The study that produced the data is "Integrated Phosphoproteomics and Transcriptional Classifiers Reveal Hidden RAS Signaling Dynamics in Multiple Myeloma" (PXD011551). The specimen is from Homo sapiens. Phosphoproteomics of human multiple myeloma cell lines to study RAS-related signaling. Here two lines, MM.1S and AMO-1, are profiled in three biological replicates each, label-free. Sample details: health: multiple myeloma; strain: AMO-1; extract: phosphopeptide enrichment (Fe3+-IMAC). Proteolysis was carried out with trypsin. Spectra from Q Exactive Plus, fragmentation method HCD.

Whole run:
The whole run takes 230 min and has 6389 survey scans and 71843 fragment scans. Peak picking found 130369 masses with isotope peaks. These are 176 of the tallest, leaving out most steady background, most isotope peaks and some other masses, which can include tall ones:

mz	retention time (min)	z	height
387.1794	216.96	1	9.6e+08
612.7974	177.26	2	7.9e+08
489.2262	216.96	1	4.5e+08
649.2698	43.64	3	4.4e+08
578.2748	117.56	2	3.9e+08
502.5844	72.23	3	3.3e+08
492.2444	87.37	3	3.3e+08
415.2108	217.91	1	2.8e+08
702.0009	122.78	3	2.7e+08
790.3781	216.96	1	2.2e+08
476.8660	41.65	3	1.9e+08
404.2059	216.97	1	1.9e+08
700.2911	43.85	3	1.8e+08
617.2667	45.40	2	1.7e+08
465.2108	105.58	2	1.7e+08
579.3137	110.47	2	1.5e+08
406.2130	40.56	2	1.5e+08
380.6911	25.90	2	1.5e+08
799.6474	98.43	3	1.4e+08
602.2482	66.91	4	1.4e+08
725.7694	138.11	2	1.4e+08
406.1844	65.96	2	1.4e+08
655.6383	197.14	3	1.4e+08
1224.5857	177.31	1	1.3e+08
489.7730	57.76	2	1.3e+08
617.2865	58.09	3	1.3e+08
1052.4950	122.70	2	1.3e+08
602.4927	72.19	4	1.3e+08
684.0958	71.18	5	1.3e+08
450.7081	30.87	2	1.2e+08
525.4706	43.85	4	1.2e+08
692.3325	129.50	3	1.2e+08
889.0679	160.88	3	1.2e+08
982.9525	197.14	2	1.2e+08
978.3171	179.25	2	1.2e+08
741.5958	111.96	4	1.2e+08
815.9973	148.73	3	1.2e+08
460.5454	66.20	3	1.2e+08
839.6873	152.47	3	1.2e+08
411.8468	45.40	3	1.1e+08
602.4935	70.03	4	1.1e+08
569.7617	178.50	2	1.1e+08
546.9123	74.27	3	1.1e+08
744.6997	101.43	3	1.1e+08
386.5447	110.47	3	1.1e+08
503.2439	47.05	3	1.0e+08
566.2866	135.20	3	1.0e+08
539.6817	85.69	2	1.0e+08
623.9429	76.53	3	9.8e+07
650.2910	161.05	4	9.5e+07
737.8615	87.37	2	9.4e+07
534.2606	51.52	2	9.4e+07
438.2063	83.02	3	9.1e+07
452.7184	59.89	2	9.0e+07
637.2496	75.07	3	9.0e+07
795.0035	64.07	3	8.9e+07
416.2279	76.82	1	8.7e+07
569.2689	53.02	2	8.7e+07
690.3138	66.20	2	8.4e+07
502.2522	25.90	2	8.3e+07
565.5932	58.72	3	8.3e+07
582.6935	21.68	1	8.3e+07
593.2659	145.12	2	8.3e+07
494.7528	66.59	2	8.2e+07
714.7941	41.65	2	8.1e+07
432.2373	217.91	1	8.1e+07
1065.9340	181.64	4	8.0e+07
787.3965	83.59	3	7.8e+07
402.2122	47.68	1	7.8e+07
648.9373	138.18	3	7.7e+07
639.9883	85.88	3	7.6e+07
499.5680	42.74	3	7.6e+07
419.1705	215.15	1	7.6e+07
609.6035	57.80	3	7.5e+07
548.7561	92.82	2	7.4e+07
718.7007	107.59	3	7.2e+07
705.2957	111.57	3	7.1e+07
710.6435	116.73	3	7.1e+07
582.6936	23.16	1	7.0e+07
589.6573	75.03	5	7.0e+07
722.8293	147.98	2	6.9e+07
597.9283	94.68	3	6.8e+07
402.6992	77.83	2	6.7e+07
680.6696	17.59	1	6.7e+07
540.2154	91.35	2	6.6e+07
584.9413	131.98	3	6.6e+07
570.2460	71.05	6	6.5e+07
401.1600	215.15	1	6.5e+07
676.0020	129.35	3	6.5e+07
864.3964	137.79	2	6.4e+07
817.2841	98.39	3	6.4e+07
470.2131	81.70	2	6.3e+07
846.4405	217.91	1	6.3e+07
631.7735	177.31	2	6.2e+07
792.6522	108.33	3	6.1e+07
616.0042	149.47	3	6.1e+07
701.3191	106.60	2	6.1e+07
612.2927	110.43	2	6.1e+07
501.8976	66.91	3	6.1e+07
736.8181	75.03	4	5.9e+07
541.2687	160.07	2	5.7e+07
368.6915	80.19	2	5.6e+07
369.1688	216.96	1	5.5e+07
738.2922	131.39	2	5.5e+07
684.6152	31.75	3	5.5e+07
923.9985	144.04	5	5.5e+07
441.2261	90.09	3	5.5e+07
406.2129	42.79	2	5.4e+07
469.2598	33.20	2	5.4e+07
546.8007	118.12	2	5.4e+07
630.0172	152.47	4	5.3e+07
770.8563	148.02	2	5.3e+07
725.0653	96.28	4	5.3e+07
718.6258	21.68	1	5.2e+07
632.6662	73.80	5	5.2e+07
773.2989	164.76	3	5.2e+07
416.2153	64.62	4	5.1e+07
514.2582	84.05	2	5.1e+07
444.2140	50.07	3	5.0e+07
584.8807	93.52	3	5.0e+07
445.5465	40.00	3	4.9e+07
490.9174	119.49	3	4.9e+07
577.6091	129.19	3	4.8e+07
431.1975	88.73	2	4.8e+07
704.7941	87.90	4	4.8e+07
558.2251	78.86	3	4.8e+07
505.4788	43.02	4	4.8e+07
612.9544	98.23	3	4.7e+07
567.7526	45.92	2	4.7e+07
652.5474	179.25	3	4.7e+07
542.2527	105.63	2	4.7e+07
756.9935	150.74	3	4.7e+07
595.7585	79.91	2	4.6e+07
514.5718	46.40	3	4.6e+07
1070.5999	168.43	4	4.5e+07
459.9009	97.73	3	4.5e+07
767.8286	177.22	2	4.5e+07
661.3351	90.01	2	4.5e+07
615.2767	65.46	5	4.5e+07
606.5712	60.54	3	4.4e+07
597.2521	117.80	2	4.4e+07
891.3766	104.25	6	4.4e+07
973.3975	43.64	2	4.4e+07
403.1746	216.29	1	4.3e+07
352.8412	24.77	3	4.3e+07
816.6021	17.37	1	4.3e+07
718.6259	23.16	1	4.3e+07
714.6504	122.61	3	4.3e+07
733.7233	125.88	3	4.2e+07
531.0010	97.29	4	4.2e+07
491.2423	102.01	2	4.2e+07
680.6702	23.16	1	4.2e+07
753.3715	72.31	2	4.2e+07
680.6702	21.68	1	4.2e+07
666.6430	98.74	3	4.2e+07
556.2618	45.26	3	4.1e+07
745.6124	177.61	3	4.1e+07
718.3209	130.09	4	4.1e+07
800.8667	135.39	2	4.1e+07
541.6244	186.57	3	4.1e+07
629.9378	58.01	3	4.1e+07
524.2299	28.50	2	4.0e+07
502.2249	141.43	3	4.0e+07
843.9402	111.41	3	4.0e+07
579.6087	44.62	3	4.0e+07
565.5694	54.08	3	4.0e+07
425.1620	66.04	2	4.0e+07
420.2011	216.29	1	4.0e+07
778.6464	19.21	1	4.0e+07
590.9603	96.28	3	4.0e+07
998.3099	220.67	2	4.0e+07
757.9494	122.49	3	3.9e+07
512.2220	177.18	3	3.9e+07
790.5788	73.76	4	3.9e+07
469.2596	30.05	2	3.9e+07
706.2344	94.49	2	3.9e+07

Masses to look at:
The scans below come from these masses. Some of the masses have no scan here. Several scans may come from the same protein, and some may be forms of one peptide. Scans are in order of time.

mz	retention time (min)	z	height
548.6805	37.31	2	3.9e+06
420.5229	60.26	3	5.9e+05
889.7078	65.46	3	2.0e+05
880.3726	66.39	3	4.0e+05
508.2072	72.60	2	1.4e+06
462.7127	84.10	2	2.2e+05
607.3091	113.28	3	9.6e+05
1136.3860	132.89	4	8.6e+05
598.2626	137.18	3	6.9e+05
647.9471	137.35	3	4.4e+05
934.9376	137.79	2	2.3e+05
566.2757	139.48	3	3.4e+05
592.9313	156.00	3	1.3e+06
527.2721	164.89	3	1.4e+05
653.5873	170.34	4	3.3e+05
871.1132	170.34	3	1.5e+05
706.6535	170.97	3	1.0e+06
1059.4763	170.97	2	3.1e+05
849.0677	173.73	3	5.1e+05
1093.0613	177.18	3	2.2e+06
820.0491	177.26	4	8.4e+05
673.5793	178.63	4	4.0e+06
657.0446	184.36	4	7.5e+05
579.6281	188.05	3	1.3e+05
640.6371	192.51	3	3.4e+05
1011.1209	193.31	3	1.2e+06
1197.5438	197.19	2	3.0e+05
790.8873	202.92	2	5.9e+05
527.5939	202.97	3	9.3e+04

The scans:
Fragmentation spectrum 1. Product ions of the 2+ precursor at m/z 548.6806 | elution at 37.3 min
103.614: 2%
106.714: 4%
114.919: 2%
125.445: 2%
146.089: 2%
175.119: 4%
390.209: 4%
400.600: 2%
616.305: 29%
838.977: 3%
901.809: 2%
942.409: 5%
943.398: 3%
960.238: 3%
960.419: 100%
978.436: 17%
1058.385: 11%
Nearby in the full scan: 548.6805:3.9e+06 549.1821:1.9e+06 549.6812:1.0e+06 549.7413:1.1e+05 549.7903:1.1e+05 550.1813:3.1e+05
Ranked matches: no peptide assigned

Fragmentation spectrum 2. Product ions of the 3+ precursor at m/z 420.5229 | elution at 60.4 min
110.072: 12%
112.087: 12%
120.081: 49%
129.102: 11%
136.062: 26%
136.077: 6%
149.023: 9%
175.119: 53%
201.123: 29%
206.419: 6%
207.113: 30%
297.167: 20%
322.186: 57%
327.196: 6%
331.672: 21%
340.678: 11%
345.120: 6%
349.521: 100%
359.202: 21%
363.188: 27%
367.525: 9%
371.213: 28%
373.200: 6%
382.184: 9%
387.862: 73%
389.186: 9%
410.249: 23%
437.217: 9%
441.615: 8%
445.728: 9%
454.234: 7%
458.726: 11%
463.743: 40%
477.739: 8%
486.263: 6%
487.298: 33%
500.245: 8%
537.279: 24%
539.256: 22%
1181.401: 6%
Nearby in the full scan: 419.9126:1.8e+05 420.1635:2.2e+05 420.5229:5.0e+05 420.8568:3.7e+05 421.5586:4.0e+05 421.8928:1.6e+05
Ranked matches:
1) DLRDS[+79.9663]RDFR | very high
Peak assignments:
- 112.087: imm R-17
- 120.081: imm F
- 175.119: y_1
- 201.123: a_2
- 297.167: y_4^2
- 322.186: y_2
- 331.672: y_5-98^2
- 363.188: b_6-98^2
- 387.862: precursor-98^3
- 389.186: y_6-98^2
- 437.217: y_3
- 500.245: b_4

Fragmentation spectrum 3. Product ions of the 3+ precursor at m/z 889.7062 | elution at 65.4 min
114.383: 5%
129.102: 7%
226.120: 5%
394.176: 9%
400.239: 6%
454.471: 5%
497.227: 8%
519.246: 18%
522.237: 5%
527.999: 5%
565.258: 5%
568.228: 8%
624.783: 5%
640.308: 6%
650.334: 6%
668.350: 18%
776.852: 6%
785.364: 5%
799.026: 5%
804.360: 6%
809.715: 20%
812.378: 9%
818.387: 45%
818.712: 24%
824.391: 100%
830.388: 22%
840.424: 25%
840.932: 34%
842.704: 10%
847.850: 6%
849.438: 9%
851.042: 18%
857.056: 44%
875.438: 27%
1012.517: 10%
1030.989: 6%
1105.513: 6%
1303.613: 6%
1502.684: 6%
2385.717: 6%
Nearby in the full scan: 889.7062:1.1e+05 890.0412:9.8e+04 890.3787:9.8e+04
Ranked matches:
1) RSRPTS[+79.9663]EGS[+79.9663]DIESTEPQKQC[+57.0215]SK | very low
2) RSRPT[+79.9663]SEGS[+79.9663]DIESTEPQKQC[+57.0215]SK | very low
3) RSRPT[+79.9663]S[+79.9663]EGSDIESTEPQKQC[+57.0215]SK | very low
Peak assignments under the best match:
- 129.102: y_1-18
- 394.176: y_3
- 400.239: b_3
- 522.237: y_4
- 568.228: b_10-98^2
- 624.783: b_11-98^2
- 650.334: y_5
- 847.850: b_15-98^2
- 857.056: precursor-98^3
- 875.438: y_7
- 1105.513: y_9
- 1303.613: y_11-18

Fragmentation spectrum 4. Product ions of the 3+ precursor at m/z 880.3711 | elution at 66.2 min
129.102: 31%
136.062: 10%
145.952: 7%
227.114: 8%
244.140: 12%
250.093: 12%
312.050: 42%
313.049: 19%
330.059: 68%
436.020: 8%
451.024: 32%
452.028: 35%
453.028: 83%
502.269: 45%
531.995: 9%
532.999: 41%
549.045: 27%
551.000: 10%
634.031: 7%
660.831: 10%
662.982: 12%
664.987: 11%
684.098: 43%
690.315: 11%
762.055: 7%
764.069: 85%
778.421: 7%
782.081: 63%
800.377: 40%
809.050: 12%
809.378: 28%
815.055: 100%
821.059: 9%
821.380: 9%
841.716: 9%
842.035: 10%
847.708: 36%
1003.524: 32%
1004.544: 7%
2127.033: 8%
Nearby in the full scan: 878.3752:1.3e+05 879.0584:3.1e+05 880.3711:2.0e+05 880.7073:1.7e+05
Ranked matches:
1) SRPTS[+79.9663]EGS[+79.9663]DIESTEPQKQC[+57.0215]SKK | very low
2) SRPT[+79.9663]SEGS[+79.9663]DIESTEPQKQC[+57.0215]SKK | very low
3) SRPT[+79.9663]S[+79.9663]EGSDIESTEPQKQC[+57.0215]SKK | very low
Peak assignments under the best match:
- 129.102: y_1-18
- 227.114: b_2-17
- 244.140: b_2
- 502.269: y_8^2
- 660.831: y_11^2
- 778.421: y_6
- 847.708: precursor-98^3
- 1003.524: y_8

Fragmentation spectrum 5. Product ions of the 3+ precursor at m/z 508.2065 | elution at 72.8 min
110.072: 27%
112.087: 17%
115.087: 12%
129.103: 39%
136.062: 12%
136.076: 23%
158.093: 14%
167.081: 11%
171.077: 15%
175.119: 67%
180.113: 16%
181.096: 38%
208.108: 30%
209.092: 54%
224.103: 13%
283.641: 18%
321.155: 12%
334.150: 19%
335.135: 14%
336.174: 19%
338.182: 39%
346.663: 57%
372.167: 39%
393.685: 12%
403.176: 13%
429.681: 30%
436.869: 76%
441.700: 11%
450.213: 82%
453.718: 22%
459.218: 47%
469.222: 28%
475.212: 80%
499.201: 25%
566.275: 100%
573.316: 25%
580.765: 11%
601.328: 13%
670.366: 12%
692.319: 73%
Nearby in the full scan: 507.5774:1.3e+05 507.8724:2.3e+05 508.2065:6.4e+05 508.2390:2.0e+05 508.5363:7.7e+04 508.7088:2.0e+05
Ranked matches:
1) DMRDS[+79.9663]RDPMYR at M+1 | very high
Peak assignments:
- 112.087: imm R-17
- 136.076: imm Y
- 158.093: y_1-17
- 175.119: y_1
- 283.641: y_4^2
- 321.155: y_2-17
- 338.182: y_2
- 372.167: b_6-98^2
- 403.176: b_3
- 429.681: b_7-98^2
- 453.718: y_7-98^2
- 469.222: y_3
- 475.212: precursor-98^3
- 566.275: y_4

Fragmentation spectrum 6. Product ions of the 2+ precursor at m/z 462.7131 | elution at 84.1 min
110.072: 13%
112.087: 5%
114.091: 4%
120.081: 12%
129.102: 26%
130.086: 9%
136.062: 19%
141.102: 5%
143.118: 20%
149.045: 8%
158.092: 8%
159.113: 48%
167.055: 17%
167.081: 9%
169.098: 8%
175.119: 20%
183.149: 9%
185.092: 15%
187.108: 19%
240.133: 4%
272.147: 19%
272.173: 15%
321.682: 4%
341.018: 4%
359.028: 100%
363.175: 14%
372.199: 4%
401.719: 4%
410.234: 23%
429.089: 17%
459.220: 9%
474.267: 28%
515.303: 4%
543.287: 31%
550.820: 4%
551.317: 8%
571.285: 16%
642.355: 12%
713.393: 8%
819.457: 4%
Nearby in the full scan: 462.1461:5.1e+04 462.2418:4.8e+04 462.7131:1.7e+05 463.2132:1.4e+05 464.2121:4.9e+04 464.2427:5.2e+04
Ranked matches:
1) [+42.0106]-AAVS[+79.9663]PTTR | very high
Peak assignments:
- 112.087: imm R-17
- 158.092: y_1-17
- 167.081: b_2-18
- 175.119: y_1
- 185.092: b_2
- 272.147: y_5-98^2
- 321.682: y_6-98^2
- 474.267: y_4
- 543.287: y_5-98
- 642.355: y_6-98
- 713.393: y_7-98

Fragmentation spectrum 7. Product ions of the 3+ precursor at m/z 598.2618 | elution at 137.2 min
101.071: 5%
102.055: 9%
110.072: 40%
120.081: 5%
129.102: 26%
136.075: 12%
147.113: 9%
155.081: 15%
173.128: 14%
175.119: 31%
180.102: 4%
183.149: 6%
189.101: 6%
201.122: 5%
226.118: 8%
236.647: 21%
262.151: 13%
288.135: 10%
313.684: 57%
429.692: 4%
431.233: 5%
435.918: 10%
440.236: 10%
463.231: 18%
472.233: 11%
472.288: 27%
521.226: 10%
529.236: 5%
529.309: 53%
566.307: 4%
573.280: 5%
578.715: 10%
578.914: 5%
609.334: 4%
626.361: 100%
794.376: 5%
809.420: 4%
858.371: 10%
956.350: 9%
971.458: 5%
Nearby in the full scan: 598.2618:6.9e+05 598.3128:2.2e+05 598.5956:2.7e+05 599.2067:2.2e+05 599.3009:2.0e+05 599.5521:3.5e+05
Ranked matches:
1) LM[+15.9949]RSS[+79.9663]T[+79.9663]DSLPGPISR | very low
2) LM[+15.9949]RSS[+79.9663]TDS[+79.9663]LPGPISR | very low
3) LM[+15.9949]RS[+79.9663]ST[+79.9663]DSLPGPISR | very low
4) LM[+15.9949]RS[+79.9663]STDS[+79.9663]LPGPISR | very low
Peak assignments under the best match:
- 155.081: int(PG)
- 173.128: int(SL-28)
- 175.119: y_1
- 201.122: int(SL)
- 236.647: y_4^2
- 262.151: y_2
- 313.684: y_6^2
- 472.288: y_4
- 529.309: y_5
- 573.280: b_5-98
- 609.334: y_6-17
- 626.361: y_6
- 956.350: b_8-98

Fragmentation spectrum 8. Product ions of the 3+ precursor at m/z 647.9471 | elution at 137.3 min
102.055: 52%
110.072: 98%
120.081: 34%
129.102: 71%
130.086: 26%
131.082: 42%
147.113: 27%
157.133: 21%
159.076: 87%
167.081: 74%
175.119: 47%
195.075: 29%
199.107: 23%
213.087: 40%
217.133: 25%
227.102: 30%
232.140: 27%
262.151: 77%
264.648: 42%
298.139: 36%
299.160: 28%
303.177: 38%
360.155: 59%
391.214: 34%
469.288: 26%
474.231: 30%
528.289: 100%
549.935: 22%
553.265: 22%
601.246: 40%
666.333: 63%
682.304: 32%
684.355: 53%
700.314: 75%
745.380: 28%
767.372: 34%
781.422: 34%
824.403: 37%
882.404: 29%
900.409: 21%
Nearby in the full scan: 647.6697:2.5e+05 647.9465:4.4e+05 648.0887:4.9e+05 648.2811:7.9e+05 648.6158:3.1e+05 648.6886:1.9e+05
Ranked matches:
1) VPEASSEPFDTSS[+79.9663]PQAGR | low
2) VPEASSEPFDT[+79.9663]SSPQAGR | very low
3) VPEASSEPFDTS[+79.9663]SPQAGR | very low
Peak assignments under the best match:
- 102.055: imm E
- 120.081: imm F
- 175.119: y_1
- 232.140: y_2
- 264.648: y_5^2
- 298.139: int(PEA)
- 299.160: y_6-98^2
- 303.177: y_3
- 360.155: int(PFD)
- 528.289: y_5
- 553.265: b_6-18
- 601.246: int(PEASSE)
- 682.304: b_7-18
- 700.314: b_7
- 900.409: y_9-98

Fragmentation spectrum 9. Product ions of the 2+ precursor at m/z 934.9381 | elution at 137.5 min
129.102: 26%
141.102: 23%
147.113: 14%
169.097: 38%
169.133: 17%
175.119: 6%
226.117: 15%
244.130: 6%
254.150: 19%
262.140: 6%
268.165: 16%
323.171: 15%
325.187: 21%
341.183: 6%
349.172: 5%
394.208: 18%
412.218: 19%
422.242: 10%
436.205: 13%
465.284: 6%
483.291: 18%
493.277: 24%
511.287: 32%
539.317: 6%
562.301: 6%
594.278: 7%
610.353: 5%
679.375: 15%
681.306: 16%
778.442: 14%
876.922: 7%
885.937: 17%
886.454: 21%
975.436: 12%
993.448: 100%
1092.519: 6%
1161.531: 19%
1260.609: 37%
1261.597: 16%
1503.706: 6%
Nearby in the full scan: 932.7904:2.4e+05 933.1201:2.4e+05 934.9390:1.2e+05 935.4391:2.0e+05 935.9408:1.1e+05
Ranked matches:
1) APVGSVVS[+79.9663]VPSQSSASSDK | very high
Peak assignments:
- 129.102: y_1-18
- 141.102: a_2
- 147.113: y_1
- 169.097: b_2
- 244.130: y_2-18
- 254.150: int(PVG)
- 262.140: y_2
- 268.165: b_3
- 325.187: b_4
- 341.183: int(PVGS)
- 349.172: y_3
- 394.208: b_5-18
- 412.218: b_5
- 436.205: y_4
- 483.291: a_6
- 493.277: b_6-18
- 511.287: b_6
- 539.317: int(PVGSVV)
- 594.278: y_6
- 610.353: b_7
- 679.375: b_8-98
- 681.306: y_7
- 778.442: b_9-98
- 975.436: y_10-18
- 993.448: y_10
- 1092.519: y_11
- 1161.531: y_12-98
- 1260.609: y_13-98

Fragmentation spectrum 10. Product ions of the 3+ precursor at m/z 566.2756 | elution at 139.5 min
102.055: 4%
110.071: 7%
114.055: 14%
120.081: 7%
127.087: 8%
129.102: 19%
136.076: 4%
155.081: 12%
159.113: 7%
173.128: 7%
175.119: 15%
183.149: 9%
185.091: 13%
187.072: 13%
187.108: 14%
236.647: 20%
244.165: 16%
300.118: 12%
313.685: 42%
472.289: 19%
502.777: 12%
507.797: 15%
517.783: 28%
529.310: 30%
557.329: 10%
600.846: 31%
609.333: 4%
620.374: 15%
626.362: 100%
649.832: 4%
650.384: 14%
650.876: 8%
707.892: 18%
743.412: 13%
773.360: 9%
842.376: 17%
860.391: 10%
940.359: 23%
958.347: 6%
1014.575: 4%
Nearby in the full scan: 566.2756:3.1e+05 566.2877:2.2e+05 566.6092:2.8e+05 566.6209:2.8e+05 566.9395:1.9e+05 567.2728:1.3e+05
Ranked matches:
1) LMRSS[+79.9663]TDSLPGPISR | very low
2) LMRS[+79.9663]STDSLPGPISR | very low
3) LMRSST[+79.9663]DSLPGPISR | very low
Peak assignments under the best match:
- 127.087: int(PG-28)
- 155.081: int(PG)
- 175.119: y_1
- 236.647: y_4^2
- 313.685: y_6^2
- 472.289: y_4
- 529.310: y_5
- 609.333: y_6-17
- 626.362: y_6
- 773.360: b_7-98
- 860.391: b_8-98
- 940.359: b_8-18

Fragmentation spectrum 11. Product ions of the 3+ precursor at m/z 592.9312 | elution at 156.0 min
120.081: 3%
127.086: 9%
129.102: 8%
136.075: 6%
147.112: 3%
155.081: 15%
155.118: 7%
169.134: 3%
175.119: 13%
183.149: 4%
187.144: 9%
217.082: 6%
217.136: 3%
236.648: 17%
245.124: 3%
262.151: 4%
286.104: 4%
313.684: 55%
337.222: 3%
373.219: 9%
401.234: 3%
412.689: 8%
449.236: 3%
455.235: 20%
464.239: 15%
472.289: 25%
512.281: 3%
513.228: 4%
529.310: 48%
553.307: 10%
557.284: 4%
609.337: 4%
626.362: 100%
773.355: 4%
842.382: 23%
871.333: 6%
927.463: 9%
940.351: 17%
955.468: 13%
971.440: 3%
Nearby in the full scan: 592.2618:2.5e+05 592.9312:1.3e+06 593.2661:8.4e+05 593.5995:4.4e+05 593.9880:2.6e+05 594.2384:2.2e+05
Ranked matches:
1) LMRSS[+79.9663]TDS[+79.9663]LPGPISR | low
2) LMRS[+79.9663]STDS[+79.9663]LPGPISR | low
3) LMRSST[+79.9663]DS[+79.9663]LPGPISR | very low
Peak assignments under the best match:
- 127.086: int(PG-28)
- 155.081: int(PG)
- 175.119: y_1
- 217.082: int(TD)
- 217.136: a_2
- 236.648: y_4^2
- 245.124: y_2-17
- 262.151: y_2
- 313.684: y_6^2
- 401.234: b_3
- 472.289: y_4
- 512.281: y_5-17
- 529.310: y_5
- 557.284: b_5-98
- 609.337: y_6-17
- 626.362: y_6
- 773.355: b_7-98
- 871.333: b_7
- 940.351: b_8-98

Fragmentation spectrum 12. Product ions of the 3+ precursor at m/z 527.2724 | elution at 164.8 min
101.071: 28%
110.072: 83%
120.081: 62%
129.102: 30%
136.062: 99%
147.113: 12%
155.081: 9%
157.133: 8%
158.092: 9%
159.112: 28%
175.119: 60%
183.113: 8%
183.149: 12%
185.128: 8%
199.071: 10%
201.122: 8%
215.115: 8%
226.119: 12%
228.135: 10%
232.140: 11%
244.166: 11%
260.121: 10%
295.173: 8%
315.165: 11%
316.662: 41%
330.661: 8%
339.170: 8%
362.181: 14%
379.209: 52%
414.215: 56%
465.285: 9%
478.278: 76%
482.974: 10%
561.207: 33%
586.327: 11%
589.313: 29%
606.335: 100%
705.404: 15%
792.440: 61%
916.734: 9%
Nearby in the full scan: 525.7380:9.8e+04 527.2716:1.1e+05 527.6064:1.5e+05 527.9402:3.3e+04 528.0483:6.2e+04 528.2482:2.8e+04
Ranked matches:
1) PS[+79.9663]KGPLQSVQVFGR | very high
Peak assignments:
- 101.071: imm Q
- 120.081: imm F
- 155.081: int(GP)
- 158.092: y_1-17
- 175.119: y_1
- 215.115: y_2-17
- 228.135: int(VQ)
- 232.140: y_2
- 295.173: b_3-98
- 315.165: int(QSV)
- 330.661: b_6^2
- 362.181: y_3-17
- 379.209: y_3
- 478.278: y_4
- 589.313: y_5-17
- 606.335: y_5
- 705.404: y_6
- 792.440: y_7

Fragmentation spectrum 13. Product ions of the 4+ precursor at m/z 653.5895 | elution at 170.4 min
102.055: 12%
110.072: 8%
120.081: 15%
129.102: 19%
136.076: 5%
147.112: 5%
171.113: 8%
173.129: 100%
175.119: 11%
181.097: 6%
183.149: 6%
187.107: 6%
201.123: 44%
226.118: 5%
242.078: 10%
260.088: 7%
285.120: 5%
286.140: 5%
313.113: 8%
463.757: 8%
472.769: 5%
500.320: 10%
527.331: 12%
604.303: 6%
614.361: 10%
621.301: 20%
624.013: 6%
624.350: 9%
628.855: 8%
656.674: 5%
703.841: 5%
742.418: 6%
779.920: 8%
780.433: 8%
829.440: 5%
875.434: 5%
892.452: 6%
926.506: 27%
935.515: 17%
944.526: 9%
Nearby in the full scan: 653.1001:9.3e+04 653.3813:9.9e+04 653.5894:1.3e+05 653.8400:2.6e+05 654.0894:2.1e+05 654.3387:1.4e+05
Ranked matches:
1) SLLGDSAPTLHLNKGT[+79.9663]PSQSPVVGR | high
Peak assignments:
- 110.072: imm H
- 171.113: int(LG)
- 173.129: a_2
- 175.119: y_1
- 201.123: b_2
- 242.078: int(GDS-18)
- 260.088: int(GDS)
- 286.140: int(LGD)
- 463.757: y_9^2
- 527.331: y_5
- 614.361: y_6
- 656.674: y_18^3
- 703.841: y_13^2
- 742.418: y_7
- 779.920: y_15-98^2
- 926.506: y_9
- 935.515: y_18-98^2

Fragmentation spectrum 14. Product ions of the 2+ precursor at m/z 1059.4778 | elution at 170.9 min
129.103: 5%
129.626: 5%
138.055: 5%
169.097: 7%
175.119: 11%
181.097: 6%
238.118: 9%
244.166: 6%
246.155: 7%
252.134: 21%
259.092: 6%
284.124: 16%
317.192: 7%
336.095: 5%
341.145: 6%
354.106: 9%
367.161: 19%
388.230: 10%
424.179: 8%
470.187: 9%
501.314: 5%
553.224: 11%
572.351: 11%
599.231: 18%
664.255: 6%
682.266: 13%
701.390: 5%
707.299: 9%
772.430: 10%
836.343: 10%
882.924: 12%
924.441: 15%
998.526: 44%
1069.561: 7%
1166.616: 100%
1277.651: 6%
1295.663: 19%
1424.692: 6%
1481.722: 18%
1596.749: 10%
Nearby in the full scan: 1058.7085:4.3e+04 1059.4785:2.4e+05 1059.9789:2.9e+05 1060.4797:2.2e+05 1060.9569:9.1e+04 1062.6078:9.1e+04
Ranked matches:
1) ATT[+79.9663]PADGEEPAPEAEALAAAR | high
Peak assignments:
- 169.097: int(PA)
- 175.119: y_1
- 246.155: y_2
- 259.092: int(EE)
- 284.124: int(PAD)
- 317.192: y_3
- 336.095: b_3-18
- 341.145: int(PADG)
- 354.106: b_3
- 388.230: y_4
- 470.187: int(PADGE)
- 501.314: y_5
- 572.351: y_6
- 599.231: int(PADGEE)
- 701.390: y_7
- 772.430: y_8
- 882.924: y_18^2
- 924.441: y_19-98^2
- 998.526: y_10
- 1069.561: y_11
- 1166.616: y_12
- 1277.651: y_13-18
- 1295.663: y_13
- 1424.692: y_14
- 1481.722: y_15
- 1596.749: y_16

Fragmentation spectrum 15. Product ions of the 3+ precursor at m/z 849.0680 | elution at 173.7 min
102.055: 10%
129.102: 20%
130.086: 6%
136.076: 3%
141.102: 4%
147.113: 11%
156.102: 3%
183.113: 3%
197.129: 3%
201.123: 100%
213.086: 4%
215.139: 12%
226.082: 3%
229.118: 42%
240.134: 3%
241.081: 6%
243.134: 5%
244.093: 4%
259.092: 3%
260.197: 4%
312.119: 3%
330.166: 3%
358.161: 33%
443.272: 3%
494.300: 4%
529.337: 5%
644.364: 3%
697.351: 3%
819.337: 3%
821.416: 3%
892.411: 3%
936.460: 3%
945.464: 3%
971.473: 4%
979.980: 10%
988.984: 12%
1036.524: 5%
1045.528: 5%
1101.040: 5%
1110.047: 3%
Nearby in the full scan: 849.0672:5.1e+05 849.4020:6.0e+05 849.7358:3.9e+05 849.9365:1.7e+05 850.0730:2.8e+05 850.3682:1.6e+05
Ranked matches:
1) DIEISTEEEKDTGDLKDS[+79.9663]SLLK | low
2) DIEISTEEEKDTGDLKDSS[+79.9663]LLK | low
Peak assignments under the best match:
- 102.055: imm E
- 129.102: y_1-18
- 130.086: y_1-17
- 147.113: y_1
- 201.123: a_2
- 215.139: int(IE-28)
- 229.118: b_2
- 241.081: int(EE-18)
- 243.134: int(IE)
- 259.092: int(EE)
- 260.197: y_2
- 330.166: a_3
- 358.161: b_3
- 443.272: y_8-98^2
- 529.337: y_5-98
- 644.364: y_6-98
- 945.464: y_17-98^2
- 988.984: y_18-98^2
- 1045.528: y_19-98^2
- 1110.047: y_20-98^2

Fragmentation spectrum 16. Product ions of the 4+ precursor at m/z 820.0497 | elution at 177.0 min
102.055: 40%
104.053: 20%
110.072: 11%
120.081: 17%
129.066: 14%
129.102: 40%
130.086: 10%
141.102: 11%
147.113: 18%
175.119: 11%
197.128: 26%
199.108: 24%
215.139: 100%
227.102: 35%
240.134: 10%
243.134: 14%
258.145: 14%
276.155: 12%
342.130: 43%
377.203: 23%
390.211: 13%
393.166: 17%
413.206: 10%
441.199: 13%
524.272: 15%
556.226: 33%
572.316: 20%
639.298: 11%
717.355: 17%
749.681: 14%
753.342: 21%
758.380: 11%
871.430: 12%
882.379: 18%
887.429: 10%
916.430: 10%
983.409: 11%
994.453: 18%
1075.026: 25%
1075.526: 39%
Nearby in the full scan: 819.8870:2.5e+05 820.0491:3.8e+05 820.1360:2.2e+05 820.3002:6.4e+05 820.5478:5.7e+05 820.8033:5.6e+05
Ranked matches:
1) EIPEDVDMEEEKES[+79.9663]EDS[+79.9663]DEENDFTEK | high
Peak assignments:
- 102.055: a_1
- 104.053: imm M
- 120.081: imm F
- 129.102: y_1-18
- 130.086: y_1-17
- 147.113: y_1
- 215.139: a_2
- 243.134: b_2
- 258.145: y_2-18
- 276.155: y_2
- 342.130: int(PED)
- 377.203: y_3
- 441.199: int(PEDV)
- 524.272: y_4
- 556.226: int(PEDVD)
- 639.298: y_5
- 753.342: y_6
- 882.379: y_7

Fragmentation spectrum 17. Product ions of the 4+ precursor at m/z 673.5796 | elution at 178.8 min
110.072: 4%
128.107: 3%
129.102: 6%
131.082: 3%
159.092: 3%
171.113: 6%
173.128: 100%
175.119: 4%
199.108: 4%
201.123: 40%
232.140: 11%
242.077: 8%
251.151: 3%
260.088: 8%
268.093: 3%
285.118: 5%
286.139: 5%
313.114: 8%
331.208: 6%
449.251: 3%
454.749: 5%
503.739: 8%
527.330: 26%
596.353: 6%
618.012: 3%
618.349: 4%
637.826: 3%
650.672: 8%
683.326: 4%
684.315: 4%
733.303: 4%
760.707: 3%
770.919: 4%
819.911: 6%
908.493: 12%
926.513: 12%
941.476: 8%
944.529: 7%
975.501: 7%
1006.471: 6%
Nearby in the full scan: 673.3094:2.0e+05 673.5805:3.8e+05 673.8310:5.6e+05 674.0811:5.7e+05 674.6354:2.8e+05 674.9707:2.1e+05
Compared with scan 13, this peptide measures about 79.96 Da heavier. Recurring here: scan 13's b_2, y_1 and y_5. Moved by the same mass, divided by the ion's charge: scan 13's y_9 to 1006.471, y_9^2 to 503.739, y_18^3 to 683.326.
Ranked matches:
1) SLLGDSAPTLHLNKGT[+79.9663]PSQS[+79.9663]PVVGR | moderate
Peak assignments:
- 110.072: imm H
- 171.113: int(LG)
- 173.128: a_2
- 175.119: y_1
- 199.108: int(PT)
- 201.123: b_2
- 232.140: y_2
- 242.077: int(GDS-18)
- 251.151: int(LH)
- 260.088: int(GDS)
- 286.139: int(LGD)
- 331.208: y_3
- 449.251: int(PTLH)
- 454.749: y_9-98^2
- 503.739: y_9^2
- 527.330: y_5
- 596.353: y_6-98
- 683.326: y_18^3
- 819.911: y_15-98^2
- 908.493: y_9-98
- 975.501: y_18-98^2
- 1006.471: y_9

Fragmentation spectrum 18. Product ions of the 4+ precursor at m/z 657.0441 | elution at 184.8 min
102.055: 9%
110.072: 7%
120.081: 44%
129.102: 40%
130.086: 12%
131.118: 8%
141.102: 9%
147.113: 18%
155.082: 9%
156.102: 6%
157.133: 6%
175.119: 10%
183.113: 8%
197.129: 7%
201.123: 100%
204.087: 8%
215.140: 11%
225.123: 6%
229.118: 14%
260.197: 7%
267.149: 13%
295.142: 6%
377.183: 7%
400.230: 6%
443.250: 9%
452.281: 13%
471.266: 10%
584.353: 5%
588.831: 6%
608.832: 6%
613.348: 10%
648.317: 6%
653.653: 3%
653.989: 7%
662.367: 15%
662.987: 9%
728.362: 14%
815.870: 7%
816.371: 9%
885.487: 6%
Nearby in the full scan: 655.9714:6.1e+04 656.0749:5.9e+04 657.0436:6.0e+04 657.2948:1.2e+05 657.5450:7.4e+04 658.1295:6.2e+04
Ranked matches:
1) DIEIS[+79.9663]T[+79.9663]EEEKDTGDLKDSSLLK | low
2) DIEIS[+79.9663]TEEEKDT[+79.9663]GDLKDSSLLK | very low
3) DIEIST[+79.9663]EEEKDT[+79.9663]GDLKDSSLLK | very low
Peak assignments under the best match:
- 102.055: imm E
- 129.102: y_1-18
- 130.086: y_1-17
- 147.113: y_1
- 201.123: a_2
- 229.118: b_2
- 260.197: y_2
- 452.281: y_8^2
- 588.831: y_11^2
- 662.367: y_6

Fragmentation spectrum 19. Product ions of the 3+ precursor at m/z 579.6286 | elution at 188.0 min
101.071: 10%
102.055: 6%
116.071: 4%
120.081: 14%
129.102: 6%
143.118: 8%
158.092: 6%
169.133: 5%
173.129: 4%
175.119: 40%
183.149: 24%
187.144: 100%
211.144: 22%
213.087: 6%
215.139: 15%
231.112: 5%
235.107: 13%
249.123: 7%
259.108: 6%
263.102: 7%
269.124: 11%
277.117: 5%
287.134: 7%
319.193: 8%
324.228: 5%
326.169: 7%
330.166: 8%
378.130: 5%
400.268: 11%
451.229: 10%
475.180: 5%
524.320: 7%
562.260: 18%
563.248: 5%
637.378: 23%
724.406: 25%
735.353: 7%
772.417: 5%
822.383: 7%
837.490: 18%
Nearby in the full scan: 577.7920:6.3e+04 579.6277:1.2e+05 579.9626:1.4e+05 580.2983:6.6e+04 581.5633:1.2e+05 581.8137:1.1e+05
Ranked matches:
1) TLDFDPLLSPAS[+79.9663]PKR | very high
Peak assignments:
- 120.081: imm F
- 158.092: y_1-17
- 175.119: y_1
- 183.149: int(PL-28)
- 187.144: a_2
- 211.144: int(PL)
- 213.087: int(DP)
- 215.139: b_2
- 235.107: int(DF-28)
- 263.102: int(DF)
- 319.193: y_6-98^2
- 324.228: int(PLL)
- 326.169: int(DPL)
- 330.166: b_3
- 378.130: int(DFD)
- 400.268: y_3
- 475.180: int(DFDP)
- 524.320: y_10-98^2
- 637.378: y_6-98
- 724.406: y_7-98
- 735.353: y_6
- 822.383: y_7
- 837.490: y_8-98

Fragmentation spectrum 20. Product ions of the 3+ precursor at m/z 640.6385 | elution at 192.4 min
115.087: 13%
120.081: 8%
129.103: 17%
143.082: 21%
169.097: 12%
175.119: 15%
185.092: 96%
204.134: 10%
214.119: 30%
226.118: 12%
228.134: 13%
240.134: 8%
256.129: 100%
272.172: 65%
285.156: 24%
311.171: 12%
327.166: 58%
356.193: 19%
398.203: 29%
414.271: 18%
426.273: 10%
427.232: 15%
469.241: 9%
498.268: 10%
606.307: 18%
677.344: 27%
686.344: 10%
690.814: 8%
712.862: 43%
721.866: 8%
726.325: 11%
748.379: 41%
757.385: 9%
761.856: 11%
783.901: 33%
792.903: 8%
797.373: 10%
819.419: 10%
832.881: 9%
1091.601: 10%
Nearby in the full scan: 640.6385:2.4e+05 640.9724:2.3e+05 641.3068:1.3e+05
Ranked matches: no reliable match

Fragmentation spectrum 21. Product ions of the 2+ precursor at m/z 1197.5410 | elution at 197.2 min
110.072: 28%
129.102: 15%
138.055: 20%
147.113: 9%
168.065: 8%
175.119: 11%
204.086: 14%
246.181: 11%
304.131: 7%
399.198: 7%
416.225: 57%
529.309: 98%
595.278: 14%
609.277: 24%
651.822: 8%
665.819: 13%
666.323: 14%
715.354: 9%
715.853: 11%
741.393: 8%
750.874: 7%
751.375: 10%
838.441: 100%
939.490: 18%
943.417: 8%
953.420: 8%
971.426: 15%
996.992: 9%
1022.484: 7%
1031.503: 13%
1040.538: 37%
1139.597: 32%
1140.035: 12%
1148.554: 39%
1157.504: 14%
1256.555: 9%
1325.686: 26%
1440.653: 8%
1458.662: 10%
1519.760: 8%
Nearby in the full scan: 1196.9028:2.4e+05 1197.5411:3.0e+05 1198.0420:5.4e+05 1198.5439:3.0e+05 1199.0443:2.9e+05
Ranked matches:
1) SFS[+79.9663]TGSDLGHWVTTPPDIPGSR | moderate
2) S[+79.9663]FSTGSDLGHWVTTPPDIPGSR | very low
3) SFSTGS[+79.9663]DLGHWVTTPPDIPGSR | very low
Peak assignments under the best match:
- 110.072: imm H
- 175.119: y_1
- 304.131: b_3-98
- 399.198: y_4-17
- 416.225: y_4
- 529.309: y_5
- 741.393: y_7
- 751.375: y_14-18^2
- 838.441: y_8
- 939.490: y_9
- 971.426: b_10-98
- 996.992: y_19^2
- 1031.503: y_20-98^2
- 1040.538: y_10
- 1139.597: y_11
- 1148.554: precursor-98^2
- 1157.504: b_11-98
- 1325.686: y_12
- 1458.662: b_14-98
- 1519.760: y_14

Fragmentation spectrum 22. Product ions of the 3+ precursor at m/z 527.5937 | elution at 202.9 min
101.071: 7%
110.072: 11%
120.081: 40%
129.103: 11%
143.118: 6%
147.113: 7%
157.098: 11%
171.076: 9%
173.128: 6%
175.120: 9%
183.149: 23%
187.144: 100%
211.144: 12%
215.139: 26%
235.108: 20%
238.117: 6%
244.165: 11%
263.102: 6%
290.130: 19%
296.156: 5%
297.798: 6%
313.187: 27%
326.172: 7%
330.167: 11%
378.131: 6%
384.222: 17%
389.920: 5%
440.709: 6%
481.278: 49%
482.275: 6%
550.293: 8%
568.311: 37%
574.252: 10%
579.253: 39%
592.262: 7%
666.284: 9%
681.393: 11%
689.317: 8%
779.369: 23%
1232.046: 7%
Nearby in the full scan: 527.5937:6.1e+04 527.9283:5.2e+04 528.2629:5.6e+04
Relative to scan 19, this peptide measures about 156.10 Da lighter. Recurring here: that scan's b_2 and b_3. Shifted by that mass: that scan's y_3 to 244.165 (y_2 here), y_6 to 579.253 (y_5 here), y_7 to 666.284 (y_6 here).
Ranked matches:
1) TLDFDPLLSPAS[+79.9663]PK | very high
Peak assignments:
- 120.081: imm F
- 129.103: y_1-18
- 147.113: y_1
- 157.098: y_3-98^2
- 183.149: int(PL-28)
- 187.144: a_2
- 211.144: int(PL)
- 215.139: b_2
- 235.108: int(DF-28)
- 244.165: y_2
- 263.102: int(DF)
- 290.130: y_5^2
- 313.187: y_3-98
- 326.172: int(DPL)
- 330.167: b_3
- 378.131: int(DFD)
- 384.222: y_4-98
- 481.278: y_5-98
- 568.311: y_6-98
- 574.252: b_5-18
- 579.253: y_5
- 592.262: b_5
- 666.284: y_6
- 681.393: y_7-98
- 689.317: b_6
- 779.369: y_7

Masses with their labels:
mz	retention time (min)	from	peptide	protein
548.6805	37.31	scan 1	not assigned	-
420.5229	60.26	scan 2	DLRDS[+79.9663]RDFR	NCOA5
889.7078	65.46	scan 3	RSRPTS[+79.9663]EGS[+79.9663]DIESTEPQKQC[+57.0215]SK (only a guess)	LARP7, if the peptide is right
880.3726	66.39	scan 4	SRPTS[+79.9663]EGS[+79.9663]DIESTEPQKQC[+57.0215]SKK (only a guess)	LARP7, if the peptide is right
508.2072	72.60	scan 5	DMRDS[+79.9663]RDPMYR at M+1	NCOA5
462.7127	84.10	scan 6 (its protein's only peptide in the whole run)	[+42.0106]-AAVS[+79.9663]PTTR	ZNF2 (rests on one peptide)
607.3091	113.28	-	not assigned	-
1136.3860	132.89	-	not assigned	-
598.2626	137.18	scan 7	LM[+15.9949]RSS[+79.9663]T[+79.9663]DSLPGPISR (site uncertain)	NCOA5
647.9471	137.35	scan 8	VPEASSEPFDTSS[+79.9663]PQAGR (site uncertain)	ZHX3
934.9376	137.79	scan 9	APVGSVVS[+79.9663]VPSQSSASSDK	AGFG1
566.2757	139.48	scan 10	LMRSS[+79.9663]TDSLPGPISR (site uncertain)	NCOA5
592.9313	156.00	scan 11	LMRSS[+79.9663]TDS[+79.9663]LPGPISR (site uncertain)	NCOA5
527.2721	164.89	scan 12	PS[+79.9663]KGPLQSVQVFGR	RPS16
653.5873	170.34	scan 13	SLLGDSAPTLHLNKGT[+79.9663]PSQSPVVGR	AGFG1
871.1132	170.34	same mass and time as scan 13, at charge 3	SLLGDSAPTLHLNKGT[+79.9663]PSQSPVVGR	AGFG1
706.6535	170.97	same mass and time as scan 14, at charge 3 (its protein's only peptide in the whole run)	ATT[+79.9663]PADGEEPAPEAEALAAAR	TP53RK (rests on one peptide)
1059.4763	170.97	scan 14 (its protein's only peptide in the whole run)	ATT[+79.9663]PADGEEPAPEAEALAAAR	TP53RK (rests on one peptide)
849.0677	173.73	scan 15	DIEISTEEEKDTGDLKDS[+79.9663]SLLK (site uncertain)	LARP7
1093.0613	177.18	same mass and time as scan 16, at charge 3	EIPEDVDMEEEKES[+79.9663]EDS[+79.9663]DEENDFTEK	WDR75
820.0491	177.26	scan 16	EIPEDVDMEEEKES[+79.9663]EDS[+79.9663]DEENDFTEK	WDR75
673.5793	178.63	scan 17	SLLGDSAPTLHLNKGT[+79.9663]PSQS[+79.9663]PVVGR (uncertain)	AGFG1, if the peptide is right
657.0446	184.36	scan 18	DIEIS[+79.9663]T[+79.9663]EEEKDTGDLKDSSLLK (site uncertain)	LARP7
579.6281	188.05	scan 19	TLDFDPLLSPAS[+79.9663]PKR	AKIRIN2
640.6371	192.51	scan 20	not assigned	-
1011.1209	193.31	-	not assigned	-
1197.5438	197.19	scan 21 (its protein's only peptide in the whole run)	SFS[+79.9663]TGSDLGHWVTTPPDIPGSR (site uncertain)	SLC25A46 (rests on one peptide)
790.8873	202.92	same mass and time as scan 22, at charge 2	TLDFDPLLSPAS[+79.9663]PK	AKIRIN2
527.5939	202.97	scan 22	TLDFDPLLSPAS[+79.9663]PK	AKIRIN2

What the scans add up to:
- Scans 2, 5, 7, 10 and 11: 3 peptides of Nuclear receptor coactivator 5 (NCOA5, Q9HCD5). These scans cover residues 92-100, 112-122 and 374-388 of its 579 residues.
- Scans 9 and 13: 2 peptides of Arf-GAP domain and FG repeat-containing protein 1 (AGFG1, P52594). These scans cover residues 162-186 and 355-373 of its 562 residues. Scan 17 may belong here too.
- Scans 19 and 22: 2 peptides of Akirin-2 (AKIRIN2, Q53H80). These scans cover residues 10-24 of its 203 residues.